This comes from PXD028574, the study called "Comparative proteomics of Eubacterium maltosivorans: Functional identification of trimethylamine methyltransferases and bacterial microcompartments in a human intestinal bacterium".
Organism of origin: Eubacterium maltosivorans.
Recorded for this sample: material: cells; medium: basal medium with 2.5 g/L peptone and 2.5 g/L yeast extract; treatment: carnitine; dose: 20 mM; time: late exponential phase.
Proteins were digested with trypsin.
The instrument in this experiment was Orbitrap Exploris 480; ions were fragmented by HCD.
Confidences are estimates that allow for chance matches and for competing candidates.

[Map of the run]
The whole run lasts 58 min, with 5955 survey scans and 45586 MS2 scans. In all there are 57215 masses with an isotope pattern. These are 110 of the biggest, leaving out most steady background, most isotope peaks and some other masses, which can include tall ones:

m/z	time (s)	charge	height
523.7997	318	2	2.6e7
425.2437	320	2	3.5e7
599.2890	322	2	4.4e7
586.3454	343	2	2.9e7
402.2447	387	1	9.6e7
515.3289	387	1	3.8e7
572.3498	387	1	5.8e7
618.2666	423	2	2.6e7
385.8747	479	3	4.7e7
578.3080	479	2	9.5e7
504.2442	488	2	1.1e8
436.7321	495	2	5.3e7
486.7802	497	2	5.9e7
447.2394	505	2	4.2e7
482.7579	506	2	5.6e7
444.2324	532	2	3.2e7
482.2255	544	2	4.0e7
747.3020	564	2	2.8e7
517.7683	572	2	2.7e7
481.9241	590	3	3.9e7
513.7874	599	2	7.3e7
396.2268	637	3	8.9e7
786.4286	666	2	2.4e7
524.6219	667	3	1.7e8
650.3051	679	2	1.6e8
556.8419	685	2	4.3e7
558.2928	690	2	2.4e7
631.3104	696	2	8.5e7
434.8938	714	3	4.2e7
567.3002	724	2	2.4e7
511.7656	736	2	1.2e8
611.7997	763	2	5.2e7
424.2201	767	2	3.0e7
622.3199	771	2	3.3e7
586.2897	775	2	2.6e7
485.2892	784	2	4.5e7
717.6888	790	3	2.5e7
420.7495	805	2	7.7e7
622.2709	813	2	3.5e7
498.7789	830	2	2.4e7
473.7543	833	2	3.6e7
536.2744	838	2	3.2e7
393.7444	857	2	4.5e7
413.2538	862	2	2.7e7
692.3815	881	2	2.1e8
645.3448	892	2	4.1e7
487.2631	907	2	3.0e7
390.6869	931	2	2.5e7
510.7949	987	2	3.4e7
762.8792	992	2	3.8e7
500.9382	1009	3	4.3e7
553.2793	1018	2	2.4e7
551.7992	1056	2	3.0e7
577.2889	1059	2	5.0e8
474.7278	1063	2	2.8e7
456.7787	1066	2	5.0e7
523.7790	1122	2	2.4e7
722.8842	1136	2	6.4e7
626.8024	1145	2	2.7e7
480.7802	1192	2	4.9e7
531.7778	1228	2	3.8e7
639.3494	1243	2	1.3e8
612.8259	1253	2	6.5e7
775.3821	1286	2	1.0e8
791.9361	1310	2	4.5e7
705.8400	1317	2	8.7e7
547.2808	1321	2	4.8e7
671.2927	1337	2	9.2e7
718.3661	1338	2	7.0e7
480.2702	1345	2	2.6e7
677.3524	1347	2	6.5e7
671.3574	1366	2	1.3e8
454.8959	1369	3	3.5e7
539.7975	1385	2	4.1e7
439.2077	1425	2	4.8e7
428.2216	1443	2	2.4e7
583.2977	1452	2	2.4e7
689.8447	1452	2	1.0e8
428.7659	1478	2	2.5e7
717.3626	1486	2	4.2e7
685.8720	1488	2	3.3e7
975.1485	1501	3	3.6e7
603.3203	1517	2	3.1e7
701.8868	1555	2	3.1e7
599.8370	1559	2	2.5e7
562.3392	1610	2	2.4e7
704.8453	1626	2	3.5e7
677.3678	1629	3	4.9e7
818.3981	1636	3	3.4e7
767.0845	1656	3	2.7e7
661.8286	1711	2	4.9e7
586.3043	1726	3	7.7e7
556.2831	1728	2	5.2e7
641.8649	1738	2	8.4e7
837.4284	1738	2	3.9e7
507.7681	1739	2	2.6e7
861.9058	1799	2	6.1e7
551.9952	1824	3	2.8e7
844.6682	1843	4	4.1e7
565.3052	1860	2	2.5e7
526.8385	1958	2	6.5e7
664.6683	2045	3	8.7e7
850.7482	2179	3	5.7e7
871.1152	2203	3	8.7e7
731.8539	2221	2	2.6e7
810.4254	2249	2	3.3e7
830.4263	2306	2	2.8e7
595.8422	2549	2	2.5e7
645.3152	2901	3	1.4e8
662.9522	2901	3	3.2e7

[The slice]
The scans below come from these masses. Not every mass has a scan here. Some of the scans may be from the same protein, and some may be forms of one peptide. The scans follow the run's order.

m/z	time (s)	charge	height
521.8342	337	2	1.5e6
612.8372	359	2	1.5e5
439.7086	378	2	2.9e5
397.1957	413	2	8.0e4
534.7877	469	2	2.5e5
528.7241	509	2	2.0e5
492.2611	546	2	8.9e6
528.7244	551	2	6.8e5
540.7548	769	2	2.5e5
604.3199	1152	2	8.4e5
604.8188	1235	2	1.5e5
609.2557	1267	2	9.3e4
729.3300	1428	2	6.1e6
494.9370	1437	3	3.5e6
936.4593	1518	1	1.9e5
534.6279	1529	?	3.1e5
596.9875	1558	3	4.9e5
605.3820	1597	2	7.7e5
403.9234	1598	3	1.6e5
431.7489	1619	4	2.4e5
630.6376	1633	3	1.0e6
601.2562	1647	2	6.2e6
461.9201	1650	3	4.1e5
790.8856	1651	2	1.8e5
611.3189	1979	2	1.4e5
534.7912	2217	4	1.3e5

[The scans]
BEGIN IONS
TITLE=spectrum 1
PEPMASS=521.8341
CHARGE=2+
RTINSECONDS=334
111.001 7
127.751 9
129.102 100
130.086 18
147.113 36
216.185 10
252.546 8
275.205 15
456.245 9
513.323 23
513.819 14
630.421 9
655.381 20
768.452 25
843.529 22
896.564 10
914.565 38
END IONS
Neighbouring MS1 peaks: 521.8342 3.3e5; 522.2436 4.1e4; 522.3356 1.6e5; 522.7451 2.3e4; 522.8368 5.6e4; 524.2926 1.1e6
Peptide: KANVELIKK (confidence 0.99)
Source protein: Trimethylamine methyltransferase (CPZ25_014175, A0A2A5TIU4)
Labelled peaks:
129.102 → y1-H2O
130.086 → y1-NH3
147.113 → y1
275.205 → y2
456.245 → internal NVEL
513.323 → prec-NH3++
630.421 → y5
655.381 → b6
768.452 → b7
843.529 → y7
896.564 → b8
914.565 → y8

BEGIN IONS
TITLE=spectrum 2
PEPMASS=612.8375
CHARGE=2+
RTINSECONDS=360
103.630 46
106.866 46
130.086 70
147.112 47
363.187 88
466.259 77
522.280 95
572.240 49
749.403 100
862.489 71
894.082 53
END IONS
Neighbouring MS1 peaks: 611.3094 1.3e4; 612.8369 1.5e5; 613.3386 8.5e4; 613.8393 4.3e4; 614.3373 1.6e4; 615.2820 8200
Peptide: RLHDGVAISEK (confidence 0.90)
Source protein: Trimethylamine methyltransferase (CPZ25_014175, A0A2A5TIU4)
Labelled peaks:
130.086 → y1-NH3
147.112 → y1
363.187 → y3
466.259 → b9-H2O++
522.280 → b4
749.403 → b7
862.489 → b8

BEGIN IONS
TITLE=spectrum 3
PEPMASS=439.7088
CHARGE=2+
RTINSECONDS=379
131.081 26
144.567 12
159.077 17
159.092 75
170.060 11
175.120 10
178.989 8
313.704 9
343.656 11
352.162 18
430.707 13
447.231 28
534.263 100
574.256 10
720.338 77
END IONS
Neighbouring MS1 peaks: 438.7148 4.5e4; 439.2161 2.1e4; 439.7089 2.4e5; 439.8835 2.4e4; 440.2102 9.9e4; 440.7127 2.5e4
Peptide: GTWSNGTR (confidence 0.99)
Source protein: Aspartate aminotransferase (CPZ25_001700, A0A4P9C666)
Labelled peaks:
131.081 → a2
159.077 → b2
159.092 → imm W
175.120 → y1
352.162 → y6-NH3++
430.707 → prec-H2O++
447.231 → y4
534.263 → y5
720.338 → y6

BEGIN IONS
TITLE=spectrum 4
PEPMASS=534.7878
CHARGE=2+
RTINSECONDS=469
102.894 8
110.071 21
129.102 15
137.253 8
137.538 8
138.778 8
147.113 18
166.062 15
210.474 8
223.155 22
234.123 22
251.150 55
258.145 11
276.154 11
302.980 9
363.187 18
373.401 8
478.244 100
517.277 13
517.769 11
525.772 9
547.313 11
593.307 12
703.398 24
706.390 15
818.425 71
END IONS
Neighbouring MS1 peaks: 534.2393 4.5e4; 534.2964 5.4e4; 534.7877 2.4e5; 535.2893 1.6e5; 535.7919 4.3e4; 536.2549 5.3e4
Against scan 2, this peptide measures about 156.10 Da lighter. Shared peaks include that scan's y1 and y3. Moved by the same mass: that scan's b7 to 593.307 (b6 here), b8 to 706.390 (b7 here).
Peptide: LHDGVAISEK (confidence 0.99)
Source protein: Trimethylamine methyltransferase (CPZ25_014175, A0A2A5TIU4)
Labelled peaks:
110.071 → imm H
129.102 → y1-H2O
147.113 → y1
223.155 → a2
251.150 → b2
258.145 → y2-H2O
276.154 → y2
363.187 → y3
478.244 → y9++
547.313 → y5
593.307 → b6
703.398 → y7
706.390 → b7
818.425 → y8

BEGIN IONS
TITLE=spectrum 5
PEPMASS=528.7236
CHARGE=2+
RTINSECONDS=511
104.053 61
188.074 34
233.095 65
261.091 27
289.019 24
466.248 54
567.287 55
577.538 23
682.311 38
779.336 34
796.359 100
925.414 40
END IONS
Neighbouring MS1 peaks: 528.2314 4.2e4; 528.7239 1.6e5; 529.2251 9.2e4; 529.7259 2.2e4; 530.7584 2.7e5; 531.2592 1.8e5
Peptide: MEGAYESNR (confidence 0.90)
Source protein: Uncharacterized protein (CPZ25_011635, A0A2A5TAC2)
Labelled peaks:
104.053 → imm M
233.095 → a2
261.091 → b2
779.336 → y7-NH3
796.359 → y7
925.414 → y8

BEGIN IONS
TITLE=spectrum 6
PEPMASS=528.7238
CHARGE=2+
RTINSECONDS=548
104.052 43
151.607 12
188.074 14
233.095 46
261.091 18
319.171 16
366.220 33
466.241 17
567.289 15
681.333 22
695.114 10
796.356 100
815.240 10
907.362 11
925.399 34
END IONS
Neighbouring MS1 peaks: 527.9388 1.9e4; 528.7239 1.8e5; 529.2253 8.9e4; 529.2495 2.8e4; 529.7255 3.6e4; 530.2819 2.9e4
The same precursor as scan 5. Recurring here: scan 5's b2, y7 and y8.
Peptide: MEGAYESNR (confidence 0.90)
Source protein: Uncharacterized protein (CPZ25_011635, A0A2A5TAC2)
Labelled peaks:
104.052 → imm M
233.095 → a2
261.091 → b2
796.356 → y7
925.399 → y8

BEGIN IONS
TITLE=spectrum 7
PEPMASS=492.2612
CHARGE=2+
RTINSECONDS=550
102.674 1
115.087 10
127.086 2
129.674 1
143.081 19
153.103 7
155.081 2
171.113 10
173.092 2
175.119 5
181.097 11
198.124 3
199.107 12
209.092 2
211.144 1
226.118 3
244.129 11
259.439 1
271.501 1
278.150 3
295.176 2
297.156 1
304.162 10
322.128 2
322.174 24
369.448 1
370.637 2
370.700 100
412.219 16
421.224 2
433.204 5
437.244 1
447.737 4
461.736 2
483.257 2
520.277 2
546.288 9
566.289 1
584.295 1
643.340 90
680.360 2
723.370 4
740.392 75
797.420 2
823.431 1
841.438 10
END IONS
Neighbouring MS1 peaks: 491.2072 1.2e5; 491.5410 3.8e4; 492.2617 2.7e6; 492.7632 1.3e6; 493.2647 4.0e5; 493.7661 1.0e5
Peptide: AATPPIEER (confidence 0.99)
Source protein: Trimethylamine methyltransferase (CPZ25_014175, A0A2A5TIU4)
Labelled peaks:
115.087 → a2
143.081 → b2
155.081 → internal AT-H2O
171.113 → internal TP-CO
173.092 → internal AT
175.119 → y1
181.097 → internal TP-H2O
199.107 → internal TP
211.144 → internal PI
226.118 → b3-H2O
244.129 → b3
304.162 → y2
322.174 → y5++
370.700 → y6++
412.219 → y7-H2O++
421.224 → y7++
433.204 → y3
447.737 → y8-H2O++
483.257 → prec-H2O++
546.288 → y4
643.340 → y5
680.360 → b7
723.370 → y6-NH3
740.392 → y6
823.431 → y7-H2O
841.438 → y7

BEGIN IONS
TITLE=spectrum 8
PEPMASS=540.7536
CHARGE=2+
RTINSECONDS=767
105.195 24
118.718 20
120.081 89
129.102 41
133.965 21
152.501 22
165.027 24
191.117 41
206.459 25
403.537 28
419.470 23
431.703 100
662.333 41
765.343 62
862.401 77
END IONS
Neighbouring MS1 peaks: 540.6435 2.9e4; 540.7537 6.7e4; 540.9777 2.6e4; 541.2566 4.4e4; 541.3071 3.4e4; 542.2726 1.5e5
Peptide: FAPCAVSEEK (confidence 0.90)
Source protein: Aspartate aminotransferase (CPZ25_001700, A0A4P9C666)
Labelled peaks:
120.081 → imm F
129.102 → y1-H2O
191.117 → a2
431.703 → y8++
662.333 → y6
765.343 → y7
862.401 → y8

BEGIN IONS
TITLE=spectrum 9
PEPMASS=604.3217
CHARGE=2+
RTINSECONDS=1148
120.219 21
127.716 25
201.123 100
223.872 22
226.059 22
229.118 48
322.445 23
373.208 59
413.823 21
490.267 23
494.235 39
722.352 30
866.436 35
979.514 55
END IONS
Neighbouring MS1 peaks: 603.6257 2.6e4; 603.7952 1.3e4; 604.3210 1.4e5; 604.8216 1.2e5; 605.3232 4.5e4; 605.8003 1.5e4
Peptide: DLLNEHLPEK (confidence 0.90)
Source protein: Trimethylamine methyltransferase (CPZ25_014175, A0A2A5TIU4)
Labelled peaks:
201.123 → a2
229.118 → b2
373.208 → y3
490.267 → y8++
494.235 → internal LNEH
722.352 → b6
866.436 → y7
979.514 → y8

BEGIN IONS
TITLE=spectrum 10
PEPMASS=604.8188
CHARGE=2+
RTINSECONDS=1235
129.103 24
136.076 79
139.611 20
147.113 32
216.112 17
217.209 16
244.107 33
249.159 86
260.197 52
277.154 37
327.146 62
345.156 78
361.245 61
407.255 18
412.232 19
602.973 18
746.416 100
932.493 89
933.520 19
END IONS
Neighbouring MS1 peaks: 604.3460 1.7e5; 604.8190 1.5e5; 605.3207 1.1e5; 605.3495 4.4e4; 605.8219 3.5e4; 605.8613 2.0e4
Peptide: LYGEPQQVFK (confidence 0.90)
Source protein: ATP phosphoribosyltransferase regulatory subunit (hisZ, A0A4V1GM46)
Labelled peaks:
129.103 → y1-H2O
136.076 → imm Y
147.113 → y1
249.159 → a2
277.154 → b2
746.416 → y6
932.493 → y8

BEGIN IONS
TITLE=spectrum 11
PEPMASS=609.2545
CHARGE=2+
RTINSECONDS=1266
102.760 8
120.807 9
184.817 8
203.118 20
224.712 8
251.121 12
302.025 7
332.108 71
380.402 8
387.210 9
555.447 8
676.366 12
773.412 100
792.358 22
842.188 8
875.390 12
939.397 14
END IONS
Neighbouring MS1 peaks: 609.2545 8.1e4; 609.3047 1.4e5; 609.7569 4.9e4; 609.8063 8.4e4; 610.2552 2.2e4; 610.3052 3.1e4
Peptide: FMM(ox)DEEMLR (confidence 0.90)
Source protein: Trimethylamine methyltransferase (CPZ25_014175, A0A2A5TIU4)
Labelled peaks:
251.121 → a2
792.358 → y6
875.390 → y7-CH4SO
939.397 → y7

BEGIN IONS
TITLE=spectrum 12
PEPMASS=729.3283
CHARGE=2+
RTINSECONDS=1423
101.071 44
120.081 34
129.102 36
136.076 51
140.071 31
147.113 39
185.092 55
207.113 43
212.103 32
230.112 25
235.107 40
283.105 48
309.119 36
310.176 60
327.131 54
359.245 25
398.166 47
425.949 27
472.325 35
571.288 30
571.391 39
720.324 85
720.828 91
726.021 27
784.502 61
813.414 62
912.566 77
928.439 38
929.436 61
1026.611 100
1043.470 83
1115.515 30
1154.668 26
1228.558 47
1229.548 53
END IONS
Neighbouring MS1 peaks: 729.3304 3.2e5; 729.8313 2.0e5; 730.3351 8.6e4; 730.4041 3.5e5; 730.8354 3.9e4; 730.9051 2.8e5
Peptide: QTNADDLENFYK (confidence 0.99)
Source protein: Trimethylamine methyltransferase (CPZ25_014175, A0A2A5TIU4)
Labelled peaks:
101.071 → a1
120.081 → imm F
129.102 → y1-H2O
136.076 → imm Y
147.113 → y1
212.103 → b2-H2O
230.112 → b2
310.176 → y2
327.131 → b3-NH3
398.166 → b4-NH3
571.288 → y4
720.324 → prec-H2O++
720.828 → prec-H2O++ iso1
813.414 → y6
928.439 → y7
1043.470 → y8
1228.558 → y10

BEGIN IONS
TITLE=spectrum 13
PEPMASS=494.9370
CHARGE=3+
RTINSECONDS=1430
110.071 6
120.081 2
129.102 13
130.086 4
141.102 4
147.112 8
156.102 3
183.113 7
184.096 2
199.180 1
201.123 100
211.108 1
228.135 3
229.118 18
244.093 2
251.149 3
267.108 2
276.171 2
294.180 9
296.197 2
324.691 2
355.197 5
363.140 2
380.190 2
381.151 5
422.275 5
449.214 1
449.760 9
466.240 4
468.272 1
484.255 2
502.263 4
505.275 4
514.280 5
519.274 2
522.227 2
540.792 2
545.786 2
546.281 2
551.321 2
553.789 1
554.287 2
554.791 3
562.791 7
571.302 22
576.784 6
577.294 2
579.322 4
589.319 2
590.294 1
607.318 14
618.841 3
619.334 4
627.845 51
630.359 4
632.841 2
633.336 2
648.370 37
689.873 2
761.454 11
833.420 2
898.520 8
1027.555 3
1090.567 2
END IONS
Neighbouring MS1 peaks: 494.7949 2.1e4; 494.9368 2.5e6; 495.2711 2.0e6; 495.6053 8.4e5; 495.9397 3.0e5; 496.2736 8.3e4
Compared with scan 9, this peptide measures about 275.16 Da heavier. The peaks in common include that scan's b2. Shifted by that mass, divided by the ion's charge: scan 9's y3 to 648.370 (y5 here), y8++ to 627.845 (y10++ here).
Peptide: DLLNEHLPEKFK (confidence 0.99)
Source protein: Trimethylamine methyltransferase (CPZ25_014175, A0A2A5TIU4)
Labelled peaks:
110.071 → imm H
120.081 → imm F
129.102 → y1-H2O
130.086 → y1-NH3
147.112 → y1
201.123 → a2
211.108 → b2-H2O
228.135 → internal LN
229.118 → b2
244.093 → internal NE
251.149 → internal HL
267.108 → internal EH
276.171 → y2-H2O
294.180 → y2
324.691 → y5++
355.197 → internal PEK
363.140 → internal NEH-H2O
380.190 → internal EHL
381.151 → internal NEH
422.275 → y3
449.760 → y7++
502.263 → internal PEKF
505.275 → y8-H2O++
514.280 → y8++
551.321 → y4
562.791 → y9-NH3++
571.302 → y9++
618.841 → y10-H2O++
619.334 → y10-NH3++
627.845 → y10++
630.359 → y5-H2O
648.370 → y5
761.454 → y6
898.520 → y7
1027.555 → y8

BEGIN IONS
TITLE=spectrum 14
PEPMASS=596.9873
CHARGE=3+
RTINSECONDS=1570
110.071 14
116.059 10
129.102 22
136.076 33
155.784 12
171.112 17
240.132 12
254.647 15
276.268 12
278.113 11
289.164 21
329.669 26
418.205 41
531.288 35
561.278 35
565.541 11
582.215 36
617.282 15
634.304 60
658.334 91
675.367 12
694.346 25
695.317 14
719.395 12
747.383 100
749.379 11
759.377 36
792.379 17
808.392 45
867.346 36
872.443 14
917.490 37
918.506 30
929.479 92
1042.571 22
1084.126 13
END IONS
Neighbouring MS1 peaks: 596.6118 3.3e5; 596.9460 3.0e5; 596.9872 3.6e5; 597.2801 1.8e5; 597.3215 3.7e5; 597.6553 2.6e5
Peptide: KPMYNILGITPHNYK (confidence 0.99)
Source protein: Trimethylamine methyltransferase (CPZ25_014175, A0A2A5TIU4)
Labelled peaks:
110.071 → imm H
129.102 → y1-H2O
136.076 → imm Y
171.112 → internal LG
278.113 → internal YN
329.669 → y5++
561.278 → y4
617.282 → b5-NH3
634.304 → b5
658.334 → y5
719.395 → a6
747.383 → b6
759.377 → y6
917.490 → b8
929.479 → y8
1042.571 → y9
Likely co-fragmented peptide: HEEADLDGLNYLENR (3+), giving y2 289.164, y3 418.205, y4 531.288, b5 582.215, y6 808.392, b8 867.346

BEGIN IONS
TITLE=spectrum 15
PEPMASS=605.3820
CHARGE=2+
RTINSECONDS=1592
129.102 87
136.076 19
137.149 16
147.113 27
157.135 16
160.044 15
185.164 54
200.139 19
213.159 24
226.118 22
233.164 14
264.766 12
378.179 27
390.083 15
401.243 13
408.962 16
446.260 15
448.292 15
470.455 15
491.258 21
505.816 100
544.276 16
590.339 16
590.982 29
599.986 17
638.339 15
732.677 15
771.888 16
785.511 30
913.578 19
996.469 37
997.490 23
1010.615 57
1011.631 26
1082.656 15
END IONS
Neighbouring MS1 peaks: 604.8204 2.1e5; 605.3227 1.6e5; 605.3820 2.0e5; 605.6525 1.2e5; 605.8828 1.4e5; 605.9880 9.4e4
Peptide: KAPQLILDAIK (confidence 0.99)
Source protein: Aspartate aminotransferase (CPZ25_001700, A0A4P9C666)
Labelled peaks:
129.102 → y1-H2O
147.113 → y1
200.139 → b2
446.260 → y4
505.816 → y9++
785.511 → y7
913.578 → y8
1010.615 → y9

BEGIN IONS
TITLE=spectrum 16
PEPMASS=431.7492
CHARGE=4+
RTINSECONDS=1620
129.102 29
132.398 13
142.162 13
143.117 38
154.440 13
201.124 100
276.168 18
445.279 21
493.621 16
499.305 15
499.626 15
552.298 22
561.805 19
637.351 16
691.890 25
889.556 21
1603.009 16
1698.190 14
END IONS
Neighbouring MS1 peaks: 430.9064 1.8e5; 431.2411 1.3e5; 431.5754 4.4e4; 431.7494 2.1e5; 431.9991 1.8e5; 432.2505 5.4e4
Against scan 13, the neutral mass is about 241.18 Da heavier. Shifted by that mass, divided by the ion's charge: that scan's y5 to 889.556 (y7 here), y5++ to 445.279 (y7++ here), y9++ to 691.890 (y11++ here).
Peptide: DLLNEHLPEKFKIK (confidence 0.60)
Source protein: Trimethylamine methyltransferase (CPZ25_014175, A0A2A5TIU4), if the peptide is right
Labelled peaks:
129.102 → y1-H2O
201.124 → a2
445.279 → y7++
691.890 → y11++
889.556 → y7

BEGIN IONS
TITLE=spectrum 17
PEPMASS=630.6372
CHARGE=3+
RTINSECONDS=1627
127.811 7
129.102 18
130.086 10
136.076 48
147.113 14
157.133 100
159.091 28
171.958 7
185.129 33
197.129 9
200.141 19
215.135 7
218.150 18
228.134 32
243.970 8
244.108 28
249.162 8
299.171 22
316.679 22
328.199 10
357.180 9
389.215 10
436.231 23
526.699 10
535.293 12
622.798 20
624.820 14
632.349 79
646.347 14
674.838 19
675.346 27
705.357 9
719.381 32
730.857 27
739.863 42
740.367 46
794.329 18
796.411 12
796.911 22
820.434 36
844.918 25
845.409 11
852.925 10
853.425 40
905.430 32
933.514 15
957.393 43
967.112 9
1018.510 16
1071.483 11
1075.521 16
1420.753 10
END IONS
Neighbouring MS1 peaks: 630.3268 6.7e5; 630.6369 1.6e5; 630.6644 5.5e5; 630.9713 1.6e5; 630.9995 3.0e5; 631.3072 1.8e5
Peptide: DYREETYLTSPVFNR (confidence 0.99)
Source protein: Trimethylamine methyltransferase (CPZ25_014175, A0A2A5TIU4)
Labelled peaks:
136.076 → imm Y
316.679 → y5++
436.231 → y3
535.293 → y4
632.349 → y5
719.381 → y6
794.329 → b6
820.434 → y7
933.514 → y8
957.393 → b7

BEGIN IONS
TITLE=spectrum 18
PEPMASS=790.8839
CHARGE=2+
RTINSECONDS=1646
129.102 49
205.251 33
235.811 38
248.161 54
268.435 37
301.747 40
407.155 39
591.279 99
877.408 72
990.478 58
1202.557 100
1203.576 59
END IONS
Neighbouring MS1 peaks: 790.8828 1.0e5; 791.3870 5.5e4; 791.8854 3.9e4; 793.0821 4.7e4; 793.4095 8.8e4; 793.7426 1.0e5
Peptide: ERIDSFELPDMTK (confidence 0.90)
Source protein: Trimethylamine methyltransferase (CPZ25_014175, A0A2A5TIU4)
Labelled peaks:
129.102 → y1-H2O
248.161 → y2
591.279 → y5
877.408 → b7
990.478 → b8
1202.557 → b10

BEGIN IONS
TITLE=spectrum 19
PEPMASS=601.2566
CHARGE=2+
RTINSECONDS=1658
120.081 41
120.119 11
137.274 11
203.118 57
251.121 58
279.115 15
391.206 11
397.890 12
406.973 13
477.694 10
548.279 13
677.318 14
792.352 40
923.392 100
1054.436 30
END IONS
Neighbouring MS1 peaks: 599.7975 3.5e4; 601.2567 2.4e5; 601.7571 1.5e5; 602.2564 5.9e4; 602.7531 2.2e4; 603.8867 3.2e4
Peptide: FMMDEEMLR (confidence 0.99)
Source protein: Trimethylamine methyltransferase (CPZ25_014175, A0A2A5TIU4)
Labelled peaks:
120.081 → imm F
251.121 → a2
279.115 → b2
548.279 → y4
677.318 → y5
792.352 → y6
923.392 → y7
1054.436 → y8

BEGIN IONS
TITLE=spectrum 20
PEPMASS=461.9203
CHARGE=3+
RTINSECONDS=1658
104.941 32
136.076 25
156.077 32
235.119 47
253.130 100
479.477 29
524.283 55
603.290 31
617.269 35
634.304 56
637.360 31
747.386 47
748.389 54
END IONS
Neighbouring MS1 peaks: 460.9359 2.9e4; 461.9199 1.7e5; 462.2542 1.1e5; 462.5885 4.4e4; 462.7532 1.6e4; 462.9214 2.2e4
Compared with scan 14, this peptide measures about 405.20 Da lighter. Shared peaks include that scan's b5 and b6. Moved by the same mass: scan 14's y4 to 156.077 (y1 here), y5 to 253.130 (y2 here), y8 to 524.283 (y5 here).
Peptide: KPMYNILGITPH (confidence 0.90)
Source protein: Trimethylamine methyltransferase (CPZ25_014175, A0A2A5TIU4)
Labelled peaks:
136.076 → imm Y
156.077 → y1
235.119 → y2-H2O
253.130 → y2
524.283 → y5
617.269 → b5-NH3
634.304 → b5
747.386 → b6

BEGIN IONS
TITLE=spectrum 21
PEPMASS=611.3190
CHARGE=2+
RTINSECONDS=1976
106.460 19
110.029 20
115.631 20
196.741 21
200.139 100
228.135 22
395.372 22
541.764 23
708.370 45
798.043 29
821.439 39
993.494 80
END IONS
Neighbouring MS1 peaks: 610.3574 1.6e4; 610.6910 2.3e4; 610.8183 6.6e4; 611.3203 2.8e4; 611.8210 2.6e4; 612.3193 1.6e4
Peptide: NIGDIGEFLSR selected as M+1 (confidence 0.90)
Source protein: ATP phosphoribosyltransferase regulatory subunit (hisZ, A0A4V1GM46)
Labelled peaks:
200.139 → a2
228.135 → b2
708.370 → y6
821.439 → y7
993.494 → y9

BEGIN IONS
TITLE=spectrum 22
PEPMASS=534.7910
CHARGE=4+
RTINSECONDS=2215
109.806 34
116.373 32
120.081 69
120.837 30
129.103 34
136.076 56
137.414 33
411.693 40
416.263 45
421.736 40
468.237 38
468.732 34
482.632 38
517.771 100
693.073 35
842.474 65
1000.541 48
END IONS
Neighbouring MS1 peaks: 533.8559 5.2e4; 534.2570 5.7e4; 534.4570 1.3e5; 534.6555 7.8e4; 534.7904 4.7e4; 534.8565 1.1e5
Peptide: HGARVEGDLVFIPEELLNK (confidence 0.60)
Source protein: Trimethylamine methyltransferase (CPZ25_014175, A0A2A5TIU4), if the peptide is right
Labelled peaks:
120.081 → imm F
129.103 → y1-H2O
411.693 → b8++
421.736 → y7++
468.237 → b9++
517.771 → b10++
842.474 → y7

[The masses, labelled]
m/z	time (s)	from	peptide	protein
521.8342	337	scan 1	KANVELIKK	Trimethylamine methyltransferase (A0A2A5TIU4)
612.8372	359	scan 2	RLHDGVAISEK	Trimethylamine methyltransferase (A0A2A5TIU4)
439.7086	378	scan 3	GTWSNGTR	Aspartate aminotransferase (A0A4P9C666)
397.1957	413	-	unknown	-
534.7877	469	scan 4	LHDGVAISEK	Trimethylamine methyltransferase (A0A2A5TIU4)
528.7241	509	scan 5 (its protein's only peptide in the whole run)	MEGAYESNR	Uncharacterized protein (A0A2A5TAC2) (rests on one peptide)
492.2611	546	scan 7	AATPPIEER	Trimethylamine methyltransferase (A0A2A5TIU4)
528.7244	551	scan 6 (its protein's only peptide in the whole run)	MEGAYESNR	Uncharacterized protein (A0A2A5TAC2) (rests on one peptide)
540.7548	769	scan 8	FAPCAVSEEK	Aspartate aminotransferase (A0A4P9C666)
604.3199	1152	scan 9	DLLNEHLPEK	Trimethylamine methyltransferase (A0A2A5TIU4)
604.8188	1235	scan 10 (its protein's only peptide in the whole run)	LYGEPQQVFK	hisZ (rests on one peptide)
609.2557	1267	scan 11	FMM(ox)DEEMLR	Trimethylamine methyltransferase (A0A2A5TIU4)
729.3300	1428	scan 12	QTNADDLENFYK	Trimethylamine methyltransferase (A0A2A5TIU4)
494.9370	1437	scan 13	DLLNEHLPEKFK	Trimethylamine methyltransferase (A0A2A5TIU4)
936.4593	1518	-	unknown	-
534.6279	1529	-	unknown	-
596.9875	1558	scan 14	KPMYNILGITPHNYK	Trimethylamine methyltransferase (A0A2A5TIU4)
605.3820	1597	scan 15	KAPQLILDAIK	Aspartate aminotransferase (A0A4P9C666)
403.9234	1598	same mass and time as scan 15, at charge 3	KAPQLILDAIK	Aspartate aminotransferase (A0A4P9C666)
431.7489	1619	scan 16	DLLNEHLPEKFKIK (uncertain)	Trimethylamine methyltransferase (A0A2A5TIU4), if the peptide is right
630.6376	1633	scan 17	DYREETYLTSPVFNR	Trimethylamine methyltransferase (A0A2A5TIU4)
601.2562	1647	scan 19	FMMDEEMLR	Trimethylamine methyltransferase (A0A2A5TIU4)
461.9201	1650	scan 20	KPMYNILGITPH	Trimethylamine methyltransferase (A0A2A5TIU4)
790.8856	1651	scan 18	ERIDSFELPDMTK	Trimethylamine methyltransferase (A0A2A5TIU4)
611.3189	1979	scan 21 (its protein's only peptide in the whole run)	NIGDIGEFLSR selected as M+1	hisZ (rests on one peptide)
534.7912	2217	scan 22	HGARVEGDLVFIPEELLNK (uncertain)	Trimethylamine methyltransferase (A0A2A5TIU4), if the peptide is right

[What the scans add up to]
- Scans 1, 2, 4, 7, 9, 11, 12, 13, 14, 17, 18, 19 and 20: 12 peptides of Trimethylamine methyltransferase (CPZ25_014175, A0A2A5TIU4). These scans cover residues 110-121, 163-177, 371-379, 383-402, 417-431, 440-448, 455-467 and 471-482 of its 484 residues. Scans 16 and 22 may belong here too.
- Scans 3, 8 and 15: 3 peptides of Aspartate aminotransferase (CPZ25_001700, A0A4P9C666). These scans cover residues 295-302, 389-398 and 401-411 of its 416 residues.
- Scans 10 and 21: 2 peptides of ATP phosphoribosyltransferase regulatory subunit (hisZ, A0A4V1GM46). These scans cover residues 190-200 and 217-226 of its 417 residues.